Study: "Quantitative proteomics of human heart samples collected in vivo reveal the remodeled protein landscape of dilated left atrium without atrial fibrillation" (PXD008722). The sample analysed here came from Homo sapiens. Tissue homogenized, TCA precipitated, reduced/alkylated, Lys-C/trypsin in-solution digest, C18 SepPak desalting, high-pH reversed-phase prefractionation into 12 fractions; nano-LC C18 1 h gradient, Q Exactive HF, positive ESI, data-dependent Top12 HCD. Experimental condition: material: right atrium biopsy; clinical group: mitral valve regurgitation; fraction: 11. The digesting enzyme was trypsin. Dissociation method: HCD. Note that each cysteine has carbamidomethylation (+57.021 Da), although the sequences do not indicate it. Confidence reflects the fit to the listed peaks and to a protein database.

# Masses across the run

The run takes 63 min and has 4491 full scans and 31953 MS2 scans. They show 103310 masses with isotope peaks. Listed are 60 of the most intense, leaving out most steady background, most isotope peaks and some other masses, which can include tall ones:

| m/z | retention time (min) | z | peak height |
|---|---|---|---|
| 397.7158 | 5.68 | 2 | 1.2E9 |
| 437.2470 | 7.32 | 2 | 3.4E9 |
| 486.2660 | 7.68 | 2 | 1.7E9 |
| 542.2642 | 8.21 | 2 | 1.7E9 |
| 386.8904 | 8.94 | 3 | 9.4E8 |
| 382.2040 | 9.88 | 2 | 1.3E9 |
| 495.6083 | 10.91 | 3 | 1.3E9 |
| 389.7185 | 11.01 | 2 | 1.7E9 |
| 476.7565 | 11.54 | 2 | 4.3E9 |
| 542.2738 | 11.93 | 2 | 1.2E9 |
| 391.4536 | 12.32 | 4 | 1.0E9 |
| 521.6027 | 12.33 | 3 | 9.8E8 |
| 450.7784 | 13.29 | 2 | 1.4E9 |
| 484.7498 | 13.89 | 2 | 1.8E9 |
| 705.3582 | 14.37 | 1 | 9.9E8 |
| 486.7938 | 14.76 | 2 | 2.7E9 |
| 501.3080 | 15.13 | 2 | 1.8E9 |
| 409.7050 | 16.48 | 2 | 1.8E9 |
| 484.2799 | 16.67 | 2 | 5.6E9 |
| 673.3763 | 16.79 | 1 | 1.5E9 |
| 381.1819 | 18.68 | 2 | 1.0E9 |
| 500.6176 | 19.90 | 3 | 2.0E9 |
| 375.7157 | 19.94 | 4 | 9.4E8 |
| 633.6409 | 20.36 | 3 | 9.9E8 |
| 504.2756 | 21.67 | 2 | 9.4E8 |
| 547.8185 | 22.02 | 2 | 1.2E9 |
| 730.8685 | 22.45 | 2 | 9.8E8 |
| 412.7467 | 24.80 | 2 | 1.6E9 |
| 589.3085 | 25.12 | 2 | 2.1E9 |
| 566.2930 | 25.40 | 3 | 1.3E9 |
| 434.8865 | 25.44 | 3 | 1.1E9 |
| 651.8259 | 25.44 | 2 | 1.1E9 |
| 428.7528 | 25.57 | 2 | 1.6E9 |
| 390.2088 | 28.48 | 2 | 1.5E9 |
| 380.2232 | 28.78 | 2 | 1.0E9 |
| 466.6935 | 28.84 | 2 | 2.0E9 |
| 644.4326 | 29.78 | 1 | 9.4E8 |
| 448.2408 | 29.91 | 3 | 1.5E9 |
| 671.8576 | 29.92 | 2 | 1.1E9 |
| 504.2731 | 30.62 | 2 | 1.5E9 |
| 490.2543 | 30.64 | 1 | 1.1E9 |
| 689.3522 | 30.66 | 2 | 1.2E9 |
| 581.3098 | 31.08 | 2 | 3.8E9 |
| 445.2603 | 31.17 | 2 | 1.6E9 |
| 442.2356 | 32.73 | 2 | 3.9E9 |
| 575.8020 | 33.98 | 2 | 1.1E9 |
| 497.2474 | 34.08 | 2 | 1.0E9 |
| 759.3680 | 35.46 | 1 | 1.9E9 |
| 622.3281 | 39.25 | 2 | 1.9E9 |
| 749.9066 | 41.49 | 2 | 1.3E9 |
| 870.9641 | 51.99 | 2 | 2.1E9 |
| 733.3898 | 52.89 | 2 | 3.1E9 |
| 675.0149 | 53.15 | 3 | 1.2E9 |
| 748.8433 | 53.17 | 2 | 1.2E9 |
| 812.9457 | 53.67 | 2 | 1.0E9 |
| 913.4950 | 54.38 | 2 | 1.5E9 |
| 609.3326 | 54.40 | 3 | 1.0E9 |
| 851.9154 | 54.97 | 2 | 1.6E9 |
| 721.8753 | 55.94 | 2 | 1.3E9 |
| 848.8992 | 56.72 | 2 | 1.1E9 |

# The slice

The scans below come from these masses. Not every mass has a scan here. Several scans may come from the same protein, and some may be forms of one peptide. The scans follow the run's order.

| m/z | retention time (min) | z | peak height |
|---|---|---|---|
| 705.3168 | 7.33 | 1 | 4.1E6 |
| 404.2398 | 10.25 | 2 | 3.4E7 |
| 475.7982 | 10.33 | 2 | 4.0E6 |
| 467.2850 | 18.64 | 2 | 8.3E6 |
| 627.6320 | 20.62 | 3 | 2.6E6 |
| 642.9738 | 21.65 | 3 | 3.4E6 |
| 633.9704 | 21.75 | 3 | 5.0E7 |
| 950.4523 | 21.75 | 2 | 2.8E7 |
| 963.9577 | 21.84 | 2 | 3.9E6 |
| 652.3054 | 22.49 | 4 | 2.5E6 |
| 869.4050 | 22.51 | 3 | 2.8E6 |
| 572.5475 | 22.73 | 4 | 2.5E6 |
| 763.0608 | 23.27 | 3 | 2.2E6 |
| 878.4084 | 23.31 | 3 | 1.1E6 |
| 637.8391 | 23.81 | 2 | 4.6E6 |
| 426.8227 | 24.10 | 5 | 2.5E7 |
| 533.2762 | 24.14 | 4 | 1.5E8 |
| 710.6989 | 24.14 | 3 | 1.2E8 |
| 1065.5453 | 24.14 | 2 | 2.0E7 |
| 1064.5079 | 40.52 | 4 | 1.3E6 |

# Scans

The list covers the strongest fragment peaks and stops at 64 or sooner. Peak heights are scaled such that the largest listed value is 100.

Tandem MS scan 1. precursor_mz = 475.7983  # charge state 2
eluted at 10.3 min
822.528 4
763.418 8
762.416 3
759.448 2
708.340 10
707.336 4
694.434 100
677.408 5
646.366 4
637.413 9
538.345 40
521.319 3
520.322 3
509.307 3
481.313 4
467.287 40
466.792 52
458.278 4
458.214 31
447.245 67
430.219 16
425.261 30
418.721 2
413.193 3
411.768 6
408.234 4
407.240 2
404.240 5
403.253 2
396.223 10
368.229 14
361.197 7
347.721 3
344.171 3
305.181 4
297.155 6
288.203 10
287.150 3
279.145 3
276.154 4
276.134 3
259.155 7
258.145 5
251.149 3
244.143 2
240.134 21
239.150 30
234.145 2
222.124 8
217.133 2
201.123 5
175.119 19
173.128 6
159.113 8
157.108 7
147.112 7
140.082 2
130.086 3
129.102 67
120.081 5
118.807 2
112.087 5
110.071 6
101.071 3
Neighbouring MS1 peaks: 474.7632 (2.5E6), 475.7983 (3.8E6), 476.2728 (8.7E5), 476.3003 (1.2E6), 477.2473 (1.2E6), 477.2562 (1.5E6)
Sequence: QKGVIHIR
Confidence: 99%
Protein: Small ribosomal subunit protein uS11m (MRPS11, P82912)
Fragment annotation:
101.071  a1
110.071  immonium H
112.087  immonium R-NH3
157.108  y1-H2O
175.119  y1
239.150  b2-H2O
240.134  b2-NH3
251.149  internal IH
288.203  y2
297.155  b3-NH3
347.721  y6^2+
396.223  b4-NH3
403.253  y7-NH3^2+
407.240  internal GVIH
408.234  y3-NH3
411.768  y7^2+
425.261  y3
466.792  prec-H2O^2+
467.287  prec-NH3^2+
509.307  b5-NH3
521.319  y4-NH3
538.345  y4
637.413  y5
646.366  b6-NH3
677.408  y6-NH3
694.434  y6
759.448  b7-NH3
822.528  y7

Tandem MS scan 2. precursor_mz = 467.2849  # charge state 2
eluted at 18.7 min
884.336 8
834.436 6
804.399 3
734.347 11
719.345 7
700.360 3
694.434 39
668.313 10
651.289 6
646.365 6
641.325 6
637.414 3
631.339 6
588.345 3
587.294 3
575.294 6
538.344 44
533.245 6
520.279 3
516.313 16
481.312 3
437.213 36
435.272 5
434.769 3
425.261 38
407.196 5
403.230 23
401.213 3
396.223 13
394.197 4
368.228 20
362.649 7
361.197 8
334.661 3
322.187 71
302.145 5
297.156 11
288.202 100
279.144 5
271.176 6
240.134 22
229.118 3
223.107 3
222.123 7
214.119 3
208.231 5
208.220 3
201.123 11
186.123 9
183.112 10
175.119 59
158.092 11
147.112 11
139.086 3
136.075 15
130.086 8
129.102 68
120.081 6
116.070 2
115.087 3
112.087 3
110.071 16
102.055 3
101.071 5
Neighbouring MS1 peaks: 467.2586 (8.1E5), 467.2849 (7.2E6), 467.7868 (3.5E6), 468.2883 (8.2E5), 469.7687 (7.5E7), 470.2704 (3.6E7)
Against scan 1, the neutral mass is about 17.03 Da lighter. Recurring here: scan 1's y1, y2, y3, y4, y5 and y6.
Sequence: [Gln->pyro-Glu]-QKGVIHIR
Confidence: 99%
Protein: Small ribosomal subunit protein uS11m (MRPS11, P82912)
Fragment annotation:
101.071  immonium Q
110.071  immonium H
112.087  immonium R-NH3
158.092  y1-NH3
175.119  y1
186.123  internal KG
222.123  b2-H2O
223.107  b2-NH3
240.134  b2
271.176  y2-NH3
279.144  b3-H2O
288.202  y2
297.156  b3
368.228  a4
396.223  b4
425.261  y3
538.344  y4
637.414  y5
646.365  b6
694.434  y6

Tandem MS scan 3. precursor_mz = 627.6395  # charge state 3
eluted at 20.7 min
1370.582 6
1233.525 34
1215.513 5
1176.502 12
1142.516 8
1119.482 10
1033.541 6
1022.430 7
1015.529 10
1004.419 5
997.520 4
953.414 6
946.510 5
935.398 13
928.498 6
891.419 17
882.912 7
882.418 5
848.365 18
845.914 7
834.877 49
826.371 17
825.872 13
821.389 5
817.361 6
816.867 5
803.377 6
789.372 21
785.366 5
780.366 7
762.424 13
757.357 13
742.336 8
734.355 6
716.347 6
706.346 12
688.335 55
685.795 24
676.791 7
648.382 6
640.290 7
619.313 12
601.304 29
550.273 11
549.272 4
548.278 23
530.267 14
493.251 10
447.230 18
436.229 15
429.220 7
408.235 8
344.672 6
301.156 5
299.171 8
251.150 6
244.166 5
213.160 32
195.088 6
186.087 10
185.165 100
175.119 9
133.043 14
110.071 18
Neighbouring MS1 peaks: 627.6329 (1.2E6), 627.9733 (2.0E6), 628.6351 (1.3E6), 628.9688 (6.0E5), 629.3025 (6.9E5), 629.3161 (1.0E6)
Sequence: unidentified

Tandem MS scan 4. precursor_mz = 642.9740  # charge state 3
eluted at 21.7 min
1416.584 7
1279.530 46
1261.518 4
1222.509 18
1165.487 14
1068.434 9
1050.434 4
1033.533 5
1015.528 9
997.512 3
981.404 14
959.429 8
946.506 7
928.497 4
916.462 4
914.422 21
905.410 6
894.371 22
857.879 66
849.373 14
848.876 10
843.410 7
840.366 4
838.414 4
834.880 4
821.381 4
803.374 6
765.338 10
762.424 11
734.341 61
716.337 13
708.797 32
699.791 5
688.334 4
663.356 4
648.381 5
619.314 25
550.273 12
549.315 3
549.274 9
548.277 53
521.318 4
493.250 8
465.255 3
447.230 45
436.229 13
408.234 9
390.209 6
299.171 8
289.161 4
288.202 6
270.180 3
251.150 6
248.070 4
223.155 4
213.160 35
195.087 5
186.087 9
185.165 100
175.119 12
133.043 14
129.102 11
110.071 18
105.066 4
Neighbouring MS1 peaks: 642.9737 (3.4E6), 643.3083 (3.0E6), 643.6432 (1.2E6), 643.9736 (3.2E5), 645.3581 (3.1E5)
Sequence: VLGQLHGGPSSCS[Formyl]ATGTNR
Confidence: 90%
Protein: Protease 1 (P15636, Achromobacter lyticus), a common contaminant
Fragment annotation:
110.071  immonium H
133.043  immonium C(cam)
175.119  y1
185.165  a2
186.087  internal GQ
195.087  internal HG
213.160  b2
223.155  internal LH-CO
248.070  internal SC
251.150  internal LH
270.180  b3
289.161  y2
299.171  internal LGQ
390.209  y3
436.229  internal GQLH
447.230  y4
548.277  y5
619.314  y6
648.381  b6
699.791  y14-H2O^2+
708.797  y14^2+
716.337  y7-H2O
734.341  y7
762.424  b8
765.338  y15^2+
848.876  y17-H2O^2+
849.373  y17-NH3^2+
857.879  y17^2+
894.371  y8
905.410  y18-H2O^2+
914.422  y18^2+
928.497  b10-H2O
946.506  b10
981.404  y9
1015.528  b11-H2O
1033.533  b11
1050.434  y10-H2O
1068.434  y10
1165.487  y11
1222.509  y12
1261.518  y13-H2O
1279.530  y13
1416.584  y14

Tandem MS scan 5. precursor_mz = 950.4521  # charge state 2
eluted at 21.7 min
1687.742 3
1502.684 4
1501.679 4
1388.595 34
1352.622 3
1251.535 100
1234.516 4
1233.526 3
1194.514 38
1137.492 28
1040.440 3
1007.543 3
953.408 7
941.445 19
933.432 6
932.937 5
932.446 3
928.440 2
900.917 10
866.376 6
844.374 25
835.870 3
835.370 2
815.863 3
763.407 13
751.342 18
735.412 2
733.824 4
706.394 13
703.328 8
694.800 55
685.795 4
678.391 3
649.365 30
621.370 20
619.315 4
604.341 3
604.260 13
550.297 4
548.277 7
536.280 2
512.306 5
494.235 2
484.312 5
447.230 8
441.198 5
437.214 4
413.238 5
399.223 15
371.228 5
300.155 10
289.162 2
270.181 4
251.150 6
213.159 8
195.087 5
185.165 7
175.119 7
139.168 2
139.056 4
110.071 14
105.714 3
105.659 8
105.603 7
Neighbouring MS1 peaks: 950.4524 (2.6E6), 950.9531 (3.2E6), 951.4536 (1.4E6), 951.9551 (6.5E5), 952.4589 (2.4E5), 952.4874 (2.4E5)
Relative to scan 4, the neutral mass is about 27.01 Da lighter. The peaks in common include that scan's b2, b3, y1, y2, y4, y5 and y6. Shifted by that mass, divided by the ion's charge: scan 4's y17^2+ to 844.374, y18^2+ to 900.917.
Sequence: VLGQ[Deamidated]LHGGPSSCSATGTNR
Confidence: 99%
Protein: Protease 1 (P15636, Achromobacter lyticus), a common contaminant
Fragment annotation:
110.071  immonium H
175.119  y1
185.165  a2
195.087  internal HG
213.159  b2
251.150  internal LH
270.181  b3
289.162  y2
300.155  internal LGQ[Deamidated]
371.228  a4
399.223  b4
413.238  internal LGQ[Deamidated]L
437.214  internal GQ[Deamidated]LH
447.230  y4
484.312  a5
512.306  b5
548.277  y5
619.315  y6
621.370  a6
649.365  b6
685.795  y14-H2O^2+
694.800  y14^2+
735.412  a8
751.342  y15^2+
763.407  b8
815.863  y16^2+
835.370  y17-H2O^2+
835.870  y17-H2O^2+ 13C
844.374  y17^2+
866.376  y8
900.917  y18^2+
941.445  prec-H2O^2+
953.408  y9
1040.440  y10
1137.492  y11
1194.514  y12
1233.526  y13-H2O
1234.516  y13-NH3
1251.535  y13
1352.622  b14
1388.595  y14
1501.679  y15
1502.684  y15 13C
1687.742  y17

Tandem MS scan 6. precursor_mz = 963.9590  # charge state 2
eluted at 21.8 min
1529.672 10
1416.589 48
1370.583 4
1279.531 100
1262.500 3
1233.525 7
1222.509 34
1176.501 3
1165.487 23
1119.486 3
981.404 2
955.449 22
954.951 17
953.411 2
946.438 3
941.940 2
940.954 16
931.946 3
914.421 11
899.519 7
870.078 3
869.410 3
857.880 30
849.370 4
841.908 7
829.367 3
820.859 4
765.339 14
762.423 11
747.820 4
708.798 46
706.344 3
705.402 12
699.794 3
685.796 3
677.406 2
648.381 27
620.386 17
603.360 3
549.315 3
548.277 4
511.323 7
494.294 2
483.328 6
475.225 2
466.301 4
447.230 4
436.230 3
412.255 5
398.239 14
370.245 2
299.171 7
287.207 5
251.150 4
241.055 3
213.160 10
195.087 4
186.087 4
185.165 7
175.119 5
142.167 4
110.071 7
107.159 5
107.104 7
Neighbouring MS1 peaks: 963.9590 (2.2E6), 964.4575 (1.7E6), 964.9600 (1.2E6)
Sequence: VLGQLHGGPSS[Formyl]CSATGTNR
Confidence: 45%
Also possible: VLGQLHGGPS[Formyl]SCSATGTNR (40%)
Protein: Protease 1 (P15636, Achromobacter lyticus), a common contaminant
Fragment annotation, assuming the first:
110.071  immonium H
175.119  y1
185.165  a2
186.087  internal GQ
195.087  internal HG
213.160  b2
251.150  internal LH
299.171  internal LGQ
370.245  a4
398.239  b4
412.255  internal LGQL
436.230  internal GQLH
447.230  y4
483.328  a5
494.294  b5-NH3
511.323  b5
548.277  y5
620.386  a6
648.381  b6
677.406  a7
699.794  y14-H2O^2+
705.402  b7
706.344  y7
708.798  y14^2+
762.423  b8
765.339  y15^2+
820.859  y16-NH3^2+
829.367  y16^2+
849.370  y17-NH3^2+
857.880  y17^2+
914.421  y18^2+
954.951  prec-H2O^2+
955.449  prec-NH3^2+
981.404  y9
1165.487  y11
1222.509  y12
1262.500  y13-NH3
1279.531  y13
1416.589  y14
1529.672  y15

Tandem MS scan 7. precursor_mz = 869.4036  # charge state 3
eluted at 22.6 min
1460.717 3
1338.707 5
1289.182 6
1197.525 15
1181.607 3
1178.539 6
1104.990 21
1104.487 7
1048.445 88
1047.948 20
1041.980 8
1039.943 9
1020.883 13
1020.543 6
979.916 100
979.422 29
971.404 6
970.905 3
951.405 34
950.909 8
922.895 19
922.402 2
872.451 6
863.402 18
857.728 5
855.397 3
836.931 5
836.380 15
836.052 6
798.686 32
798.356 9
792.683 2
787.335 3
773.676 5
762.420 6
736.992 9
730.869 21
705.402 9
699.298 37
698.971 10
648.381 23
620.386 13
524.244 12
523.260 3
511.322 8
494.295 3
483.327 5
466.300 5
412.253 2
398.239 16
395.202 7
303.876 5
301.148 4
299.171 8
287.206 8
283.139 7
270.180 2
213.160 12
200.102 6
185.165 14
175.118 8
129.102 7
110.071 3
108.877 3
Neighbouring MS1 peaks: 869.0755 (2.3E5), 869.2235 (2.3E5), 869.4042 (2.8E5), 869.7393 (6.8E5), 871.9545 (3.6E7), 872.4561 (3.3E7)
Relative to scan 5, the neutral mass is about 706.30 Da heavier. The peaks in common include that scan's b2, b3 and y1. Shifted by that mass, divided by the ion's charge: scan 5's y17^2+ to 1197.525 (y23^2+ here).
Sequence: VLGQLHGGPSSCSATGTNRSDQ[Deamidated]YGR
Confidence: 85%
Protein: Protease 1 (P15636, Achromobacter lyticus), a common contaminant
Fragment annotation:
110.071  immonium H
175.118  y1
185.165  a2
213.160  b2
270.180  b3
299.171  internal LGQ
395.202  y3
398.239  b4
412.253  internal LGQL
483.327  a5
494.295  b5-NH3
511.322  b5
524.244  y4
620.386  a6
648.381  b6
705.402  b7
762.420  b8
787.335  y14^2+
798.686  y23^3+
836.380  y24^3+
863.402  prec-H2O^3+
922.895  y17^2+
951.405  y18^2+
970.905  y19-H2O^2+
971.404  y19-NH3^2+
979.422  y8-NH3
979.916  y19^2+
1041.980  b21^2+
1048.445  y20^2+
1104.990  y21^2+
1197.525  y23^2+

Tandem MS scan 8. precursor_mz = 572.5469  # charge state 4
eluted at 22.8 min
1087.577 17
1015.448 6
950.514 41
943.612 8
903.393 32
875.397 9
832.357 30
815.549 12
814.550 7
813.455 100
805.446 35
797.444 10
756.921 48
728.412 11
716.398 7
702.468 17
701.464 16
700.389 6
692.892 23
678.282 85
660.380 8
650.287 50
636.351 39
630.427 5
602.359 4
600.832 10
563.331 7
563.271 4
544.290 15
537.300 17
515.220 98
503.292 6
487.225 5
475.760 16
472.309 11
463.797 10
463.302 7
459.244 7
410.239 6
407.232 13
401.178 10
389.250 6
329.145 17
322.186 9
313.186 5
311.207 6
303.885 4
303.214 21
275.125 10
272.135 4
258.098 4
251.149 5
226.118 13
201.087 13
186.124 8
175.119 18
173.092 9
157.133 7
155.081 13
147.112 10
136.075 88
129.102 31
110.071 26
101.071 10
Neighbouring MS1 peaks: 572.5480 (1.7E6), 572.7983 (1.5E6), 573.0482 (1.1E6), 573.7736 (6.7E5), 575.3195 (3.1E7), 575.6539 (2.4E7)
Sequence: RDQ[Deamidated]NYPGAIAIHHPNVAEKR
Confidence: 75%
Also possible: RDQN[Deamidated]YPGAIAIHHPNVAEKR (20%)
Protein: Protease 1 (P15636, Achromobacter lyticus), a common contaminant
Fragment annotation, assuming the first:
110.071  immonium H
136.075  immonium Y
155.081  internal PG
173.092  internal AE-CO
175.119  y1
201.087  internal AE
226.118  internal PGA
251.149  internal IH
272.135  b2
275.125  internal HH
303.214  y2
313.186  internal GAIA
322.186  internal AIH
401.178  b3
407.232  y7^2+
410.239  internal PGAIA
459.244  internal AIHH
475.760  y8^2+
487.225  a4
503.292  y4
515.220  b4
537.300  y15^3+
544.290  y9^2+
600.832  y10^2+
602.359  y5
636.351  y11^2+
650.287  a5
678.282  b5
692.892  y12^2+
716.398  y6
728.412  y13^2+
756.921  y14^2+
805.446  y15^2+
813.455  y7
832.357  b7
875.397  a8
903.393  b8
950.514  y8
1087.577  y9

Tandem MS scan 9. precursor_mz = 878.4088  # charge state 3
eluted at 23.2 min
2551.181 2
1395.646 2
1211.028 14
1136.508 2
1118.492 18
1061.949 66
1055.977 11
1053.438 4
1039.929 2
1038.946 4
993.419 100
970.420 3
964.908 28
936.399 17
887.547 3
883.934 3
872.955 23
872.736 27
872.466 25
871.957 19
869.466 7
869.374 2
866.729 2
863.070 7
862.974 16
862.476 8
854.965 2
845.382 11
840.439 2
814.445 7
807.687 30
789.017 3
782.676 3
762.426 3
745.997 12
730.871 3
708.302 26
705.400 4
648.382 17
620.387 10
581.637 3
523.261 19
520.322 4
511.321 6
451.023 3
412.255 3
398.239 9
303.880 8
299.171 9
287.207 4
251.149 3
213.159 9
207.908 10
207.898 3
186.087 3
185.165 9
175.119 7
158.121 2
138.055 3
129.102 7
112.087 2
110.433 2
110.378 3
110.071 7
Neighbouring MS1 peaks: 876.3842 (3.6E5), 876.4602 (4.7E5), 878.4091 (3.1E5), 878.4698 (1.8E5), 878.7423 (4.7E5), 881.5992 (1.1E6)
Sequence: VLGQLHGGPSS[Formyl]CSATGTNRSDQYGR
Confidence: 10%
Also possible: VLGQLHGGPS[Formyl]SCSATGTNRSDQYGR (10%); VLGQLHGGPSSCS[Formyl]ATGTNRSDQYGR (10%); VLGQLHGGPSSCSAT[Formyl]GTNRSDQYGR (5%)
Protein: Protease 1 (P15636, Achromobacter lyticus), a common contaminant, if the peptide is right
Fragment annotation, assuming the first:
110.071  immonium H
112.087  immonium R-NH3
175.119  y1
185.165  a2
186.087  internal GQ
213.159  b2
251.149  internal LH
299.171  internal LGQ
398.239  b4
412.255  internal LGQL
511.321  b5
523.261  y4
620.387  a6
648.382  b6
705.400  b7
762.426  b8
807.687  y23^3+
845.382  y24^3+
872.736  prec-NH3^3+
936.399  y17^2+
964.908  y18^2+
993.419  y19^2+
1053.438  y20-NH3^2+
1055.977  b21^2+
1061.949  y20^2+
1118.492  y21^2+
1136.508  y10-NH3
1211.028  y23^2+

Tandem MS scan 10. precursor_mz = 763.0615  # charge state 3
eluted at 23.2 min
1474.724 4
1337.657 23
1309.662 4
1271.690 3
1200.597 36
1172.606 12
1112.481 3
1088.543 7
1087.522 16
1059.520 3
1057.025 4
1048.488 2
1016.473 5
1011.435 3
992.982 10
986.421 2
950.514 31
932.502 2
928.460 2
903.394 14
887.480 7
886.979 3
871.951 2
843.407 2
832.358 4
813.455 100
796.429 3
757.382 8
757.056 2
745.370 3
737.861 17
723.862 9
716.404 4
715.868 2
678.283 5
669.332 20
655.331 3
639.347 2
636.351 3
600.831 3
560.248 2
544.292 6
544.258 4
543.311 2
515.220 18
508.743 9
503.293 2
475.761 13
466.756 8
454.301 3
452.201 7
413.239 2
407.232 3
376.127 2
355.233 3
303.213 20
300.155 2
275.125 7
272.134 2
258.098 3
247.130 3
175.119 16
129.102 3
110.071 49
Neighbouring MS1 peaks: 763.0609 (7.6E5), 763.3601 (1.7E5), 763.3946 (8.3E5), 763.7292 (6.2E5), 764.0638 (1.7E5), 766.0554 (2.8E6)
Sequence: RDQN[Deamidated]YPGAIAIHHPNVAEKR
Confidence: 80%
Also possible: RDQ[Deamidated]NYPGAIAIHHPNVAEKR (20%)
Protein: Protease 1 (P15636, Achromobacter lyticus), a common contaminant
Fragment annotation, assuming the first:
110.071  immonium H
175.119  y1
247.130  internal HH-CO
272.134  b2
275.125  internal HH
300.155  internal VAE
303.213  y2
407.232  y7^2+
452.201  b8^2+
466.756  y8-H2O^2+
475.761  y8^2+
503.293  y4
508.743  b9^2+
515.220  b4
544.258  b10^2+
544.292  y9^2+
600.831  y10^2+
636.351  y11^2+
639.347  internal PNVAEK
669.332  b12^2+
678.283  b5
716.404  y6
737.861  b13^2+
757.056  prec-H2O^3+
757.382  prec-NH3^3+
796.429  y7-NH3
813.455  y7
832.358  b7
843.407  b15^2+
886.979  y16^2+
903.394  b8
928.460  b17^2+
932.502  y8-H2O
950.514  y8
992.982  b18^2+
1016.473  b9
1057.025  b19^2+
1059.520  a10
1087.522  b10
1172.606  a11
1200.597  b11
1271.690  y11
1309.662  a12
1337.657  b12
1474.724  b13

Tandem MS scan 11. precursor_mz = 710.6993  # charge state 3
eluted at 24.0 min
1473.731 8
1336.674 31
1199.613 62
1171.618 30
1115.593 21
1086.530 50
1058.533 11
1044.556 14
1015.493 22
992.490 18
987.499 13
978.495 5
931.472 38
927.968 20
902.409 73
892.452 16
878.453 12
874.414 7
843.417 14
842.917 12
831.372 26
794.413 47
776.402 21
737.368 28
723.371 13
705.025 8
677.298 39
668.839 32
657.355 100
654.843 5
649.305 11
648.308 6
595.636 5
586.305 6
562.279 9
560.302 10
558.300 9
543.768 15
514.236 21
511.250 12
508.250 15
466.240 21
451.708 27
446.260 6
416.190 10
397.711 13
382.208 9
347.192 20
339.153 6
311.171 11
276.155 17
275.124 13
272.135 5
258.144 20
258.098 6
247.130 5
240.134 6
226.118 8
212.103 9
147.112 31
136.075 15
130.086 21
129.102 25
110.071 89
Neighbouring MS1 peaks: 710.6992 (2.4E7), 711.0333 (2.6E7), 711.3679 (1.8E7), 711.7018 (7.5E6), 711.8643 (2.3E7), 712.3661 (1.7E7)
Sequence: RDQNYPGAIAIHHPNVAEK
Confidence: 99%
Protein: Protease 1 (P15636, Achromobacter lyticus), a common contaminant
Fragment annotation:
110.071  immonium H
129.102  y1-H2O
130.086  y1-NH3
136.075  immonium Y
147.112  y1
212.103  internal PN
226.118  internal PGA
247.130  internal HH-CO
258.144  y2-H2O
272.135  b2
275.124  internal HH
276.155  y2
311.171  internal PNV
339.153  b5^2+
347.192  y3
382.208  internal PNVA
397.711  y7^2+
416.190  b7^2+
446.260  y4
451.708  b8^2+
466.240  y8^2+
508.250  b9^2+
511.250  internal PNVAE
514.236  b4
543.768  b10^2+
558.300  y10^2+
560.302  y5
649.305  a5
657.355  y6
668.839  b12^2+
677.298  b5
705.025  prec-NH3^3+
737.368  b13^2+
776.402  y7-H2O
794.413  y7
831.372  b7
842.917  b15^2+
843.417  b15^2+ 13C
874.414  a8
892.452  b16^2+
902.409  b8
927.968  b17^2+
931.472  y8
978.495  y18-H2O^2+
987.499  y18^2+
992.490  b18^2+
1015.493  b9
1044.556  y9
1058.533  a10
1086.530  b10
1115.593  y10
1171.618  a11
1199.613  b11
1336.674  b12
1473.731  b13

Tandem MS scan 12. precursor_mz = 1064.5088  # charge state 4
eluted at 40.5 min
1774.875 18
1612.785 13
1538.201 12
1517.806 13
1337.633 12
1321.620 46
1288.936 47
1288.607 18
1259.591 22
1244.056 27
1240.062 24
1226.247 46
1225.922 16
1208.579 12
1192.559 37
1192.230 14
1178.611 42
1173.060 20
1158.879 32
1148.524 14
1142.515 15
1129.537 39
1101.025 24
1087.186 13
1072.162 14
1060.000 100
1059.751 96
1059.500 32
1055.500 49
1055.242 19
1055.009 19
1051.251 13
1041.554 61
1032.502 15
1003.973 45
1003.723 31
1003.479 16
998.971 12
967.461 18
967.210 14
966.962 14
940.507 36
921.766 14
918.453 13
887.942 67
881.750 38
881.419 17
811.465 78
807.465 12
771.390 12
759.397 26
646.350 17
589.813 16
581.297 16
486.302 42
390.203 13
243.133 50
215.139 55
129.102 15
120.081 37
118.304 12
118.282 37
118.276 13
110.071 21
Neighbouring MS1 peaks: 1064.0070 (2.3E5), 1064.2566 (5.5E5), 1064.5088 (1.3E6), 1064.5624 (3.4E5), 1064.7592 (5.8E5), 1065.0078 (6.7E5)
Sequence: unidentified

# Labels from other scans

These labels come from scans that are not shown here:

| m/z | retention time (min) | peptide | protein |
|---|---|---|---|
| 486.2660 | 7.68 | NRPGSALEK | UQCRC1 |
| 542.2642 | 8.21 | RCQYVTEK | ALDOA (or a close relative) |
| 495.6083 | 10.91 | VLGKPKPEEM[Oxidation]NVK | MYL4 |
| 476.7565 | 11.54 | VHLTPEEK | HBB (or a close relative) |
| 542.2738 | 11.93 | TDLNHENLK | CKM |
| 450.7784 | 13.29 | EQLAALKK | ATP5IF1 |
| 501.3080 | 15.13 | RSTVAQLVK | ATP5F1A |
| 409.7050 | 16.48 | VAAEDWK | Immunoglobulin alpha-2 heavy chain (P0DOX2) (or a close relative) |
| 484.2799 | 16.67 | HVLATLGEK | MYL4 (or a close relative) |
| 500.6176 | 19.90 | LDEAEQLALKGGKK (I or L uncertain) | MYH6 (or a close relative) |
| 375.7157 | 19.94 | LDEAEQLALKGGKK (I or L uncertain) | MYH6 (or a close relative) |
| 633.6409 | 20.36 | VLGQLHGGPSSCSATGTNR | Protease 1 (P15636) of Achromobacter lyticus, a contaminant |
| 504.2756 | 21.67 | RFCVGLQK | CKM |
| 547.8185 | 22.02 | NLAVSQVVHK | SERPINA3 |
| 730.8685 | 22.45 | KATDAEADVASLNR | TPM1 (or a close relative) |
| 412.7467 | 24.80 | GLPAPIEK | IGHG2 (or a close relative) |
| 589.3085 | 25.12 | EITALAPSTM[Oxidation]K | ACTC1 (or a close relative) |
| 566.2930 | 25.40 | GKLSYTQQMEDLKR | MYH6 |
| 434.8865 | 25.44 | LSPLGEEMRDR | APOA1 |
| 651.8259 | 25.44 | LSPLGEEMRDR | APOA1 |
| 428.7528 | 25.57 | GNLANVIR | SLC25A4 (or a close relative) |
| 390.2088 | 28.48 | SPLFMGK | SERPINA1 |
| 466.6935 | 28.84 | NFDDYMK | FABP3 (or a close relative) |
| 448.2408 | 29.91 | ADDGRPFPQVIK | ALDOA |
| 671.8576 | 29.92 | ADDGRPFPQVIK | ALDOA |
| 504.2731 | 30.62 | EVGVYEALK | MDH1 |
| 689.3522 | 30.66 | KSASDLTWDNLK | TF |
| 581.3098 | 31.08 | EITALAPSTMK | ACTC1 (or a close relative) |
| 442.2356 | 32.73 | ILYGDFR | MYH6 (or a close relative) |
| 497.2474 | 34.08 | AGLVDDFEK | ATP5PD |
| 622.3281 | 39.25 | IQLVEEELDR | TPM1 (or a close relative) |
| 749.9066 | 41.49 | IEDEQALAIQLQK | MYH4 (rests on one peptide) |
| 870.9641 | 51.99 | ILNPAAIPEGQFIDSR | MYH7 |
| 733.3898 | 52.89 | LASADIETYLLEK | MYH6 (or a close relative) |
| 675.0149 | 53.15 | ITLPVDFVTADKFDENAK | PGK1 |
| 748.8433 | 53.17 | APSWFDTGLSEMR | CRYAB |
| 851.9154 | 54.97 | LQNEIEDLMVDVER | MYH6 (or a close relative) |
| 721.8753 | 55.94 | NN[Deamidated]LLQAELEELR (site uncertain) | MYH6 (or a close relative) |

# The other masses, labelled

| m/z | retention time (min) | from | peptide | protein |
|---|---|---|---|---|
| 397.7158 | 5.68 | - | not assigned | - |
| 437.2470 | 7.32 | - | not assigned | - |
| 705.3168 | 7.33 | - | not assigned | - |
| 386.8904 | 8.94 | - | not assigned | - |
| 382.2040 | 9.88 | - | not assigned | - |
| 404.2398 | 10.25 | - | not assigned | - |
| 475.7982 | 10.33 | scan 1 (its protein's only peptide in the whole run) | QKGVIHIR | MRPS11 (rests on one peptide) |
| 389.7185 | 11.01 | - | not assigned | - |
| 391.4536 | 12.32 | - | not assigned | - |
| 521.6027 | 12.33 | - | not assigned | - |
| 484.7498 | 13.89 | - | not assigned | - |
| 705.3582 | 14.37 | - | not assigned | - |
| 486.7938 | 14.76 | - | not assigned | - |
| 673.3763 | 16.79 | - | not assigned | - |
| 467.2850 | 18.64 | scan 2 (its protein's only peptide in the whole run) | [Gln->pyro-Glu]-QKGVIHIR | MRPS11 (rests on one peptide) |
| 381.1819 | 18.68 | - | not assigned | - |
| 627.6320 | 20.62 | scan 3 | not assigned | - |
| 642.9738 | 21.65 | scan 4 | VLGQLHGGPSSCS[Formyl]ATGTNR | Protease 1 (P15636) of Achromobacter lyticus, a contaminant |
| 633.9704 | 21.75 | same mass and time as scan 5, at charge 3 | VLGQ[Deamidated]LHGGPSSCSATGTNR | Protease 1 (P15636) of Achromobacter lyticus, a contaminant |
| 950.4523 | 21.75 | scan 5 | VLGQ[Deamidated]LHGGPSSCSATGTNR | Protease 1 (P15636) of Achromobacter lyticus, a contaminant |
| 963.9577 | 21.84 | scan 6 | VLGQLHGGPSS[Formyl]CSATGTNR (site uncertain) | Protease 1 (P15636) of Achromobacter lyticus, a contaminant |
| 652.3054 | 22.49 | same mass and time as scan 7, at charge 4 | VLGQLHGGPSSCSATGTNRSDQ[Deamidated]YGR | Protease 1 (P15636) of Achromobacter lyticus, a contaminant |
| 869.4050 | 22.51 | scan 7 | VLGQLHGGPSSCSATGTNRSDQ[Deamidated]YGR | Protease 1 (P15636) of Achromobacter lyticus, a contaminant |
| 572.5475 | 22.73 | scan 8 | RDQ[Deamidated]NYPGAIAIHHPNVAEKR (site uncertain) | Protease 1 (P15636) of Achromobacter lyticus, a contaminant |
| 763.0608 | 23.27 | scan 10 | RDQN[Deamidated]YPGAIAIHHPNVAEKR (site uncertain) | Protease 1 (P15636) of Achromobacter lyticus, a contaminant |
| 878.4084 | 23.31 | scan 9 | VLGQLHGGPSS[Formyl]CSATGTNRSDQYGR (only a guess) | Protease 1 (P15636) of Achromobacter lyticus, a contaminant, if the peptide is right |
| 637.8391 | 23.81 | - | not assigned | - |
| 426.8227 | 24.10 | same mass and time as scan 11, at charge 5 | RDQNYPGAIAIHHPNVAEK | Protease 1 (P15636) of Achromobacter lyticus, a contaminant |
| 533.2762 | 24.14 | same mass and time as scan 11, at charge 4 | RDQNYPGAIAIHHPNVAEK | Protease 1 (P15636) of Achromobacter lyticus, a contaminant |
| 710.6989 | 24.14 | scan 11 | RDQNYPGAIAIHHPNVAEK | Protease 1 (P15636) of Achromobacter lyticus, a contaminant |
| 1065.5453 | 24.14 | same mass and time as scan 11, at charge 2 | RDQNYPGAIAIHHPNVAEK | Protease 1 (P15636) of Achromobacter lyticus, a contaminant |
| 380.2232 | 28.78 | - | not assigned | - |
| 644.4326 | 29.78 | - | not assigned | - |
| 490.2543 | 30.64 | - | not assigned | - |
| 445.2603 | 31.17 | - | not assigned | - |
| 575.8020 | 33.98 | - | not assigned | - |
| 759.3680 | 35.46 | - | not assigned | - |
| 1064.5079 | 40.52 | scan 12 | not assigned | - |
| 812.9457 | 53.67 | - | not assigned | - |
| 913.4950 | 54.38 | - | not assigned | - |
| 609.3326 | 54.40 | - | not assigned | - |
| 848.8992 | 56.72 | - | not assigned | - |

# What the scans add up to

- Scans 4, 5, 6, 7, 8, 10 and 11: 4 peptides of Protease 1 (P15636, Achromobacter lyticus), a common contaminant. These scans cover residues 342-361 and 410-434 of its 653 residues. Scan 9 may belong here too.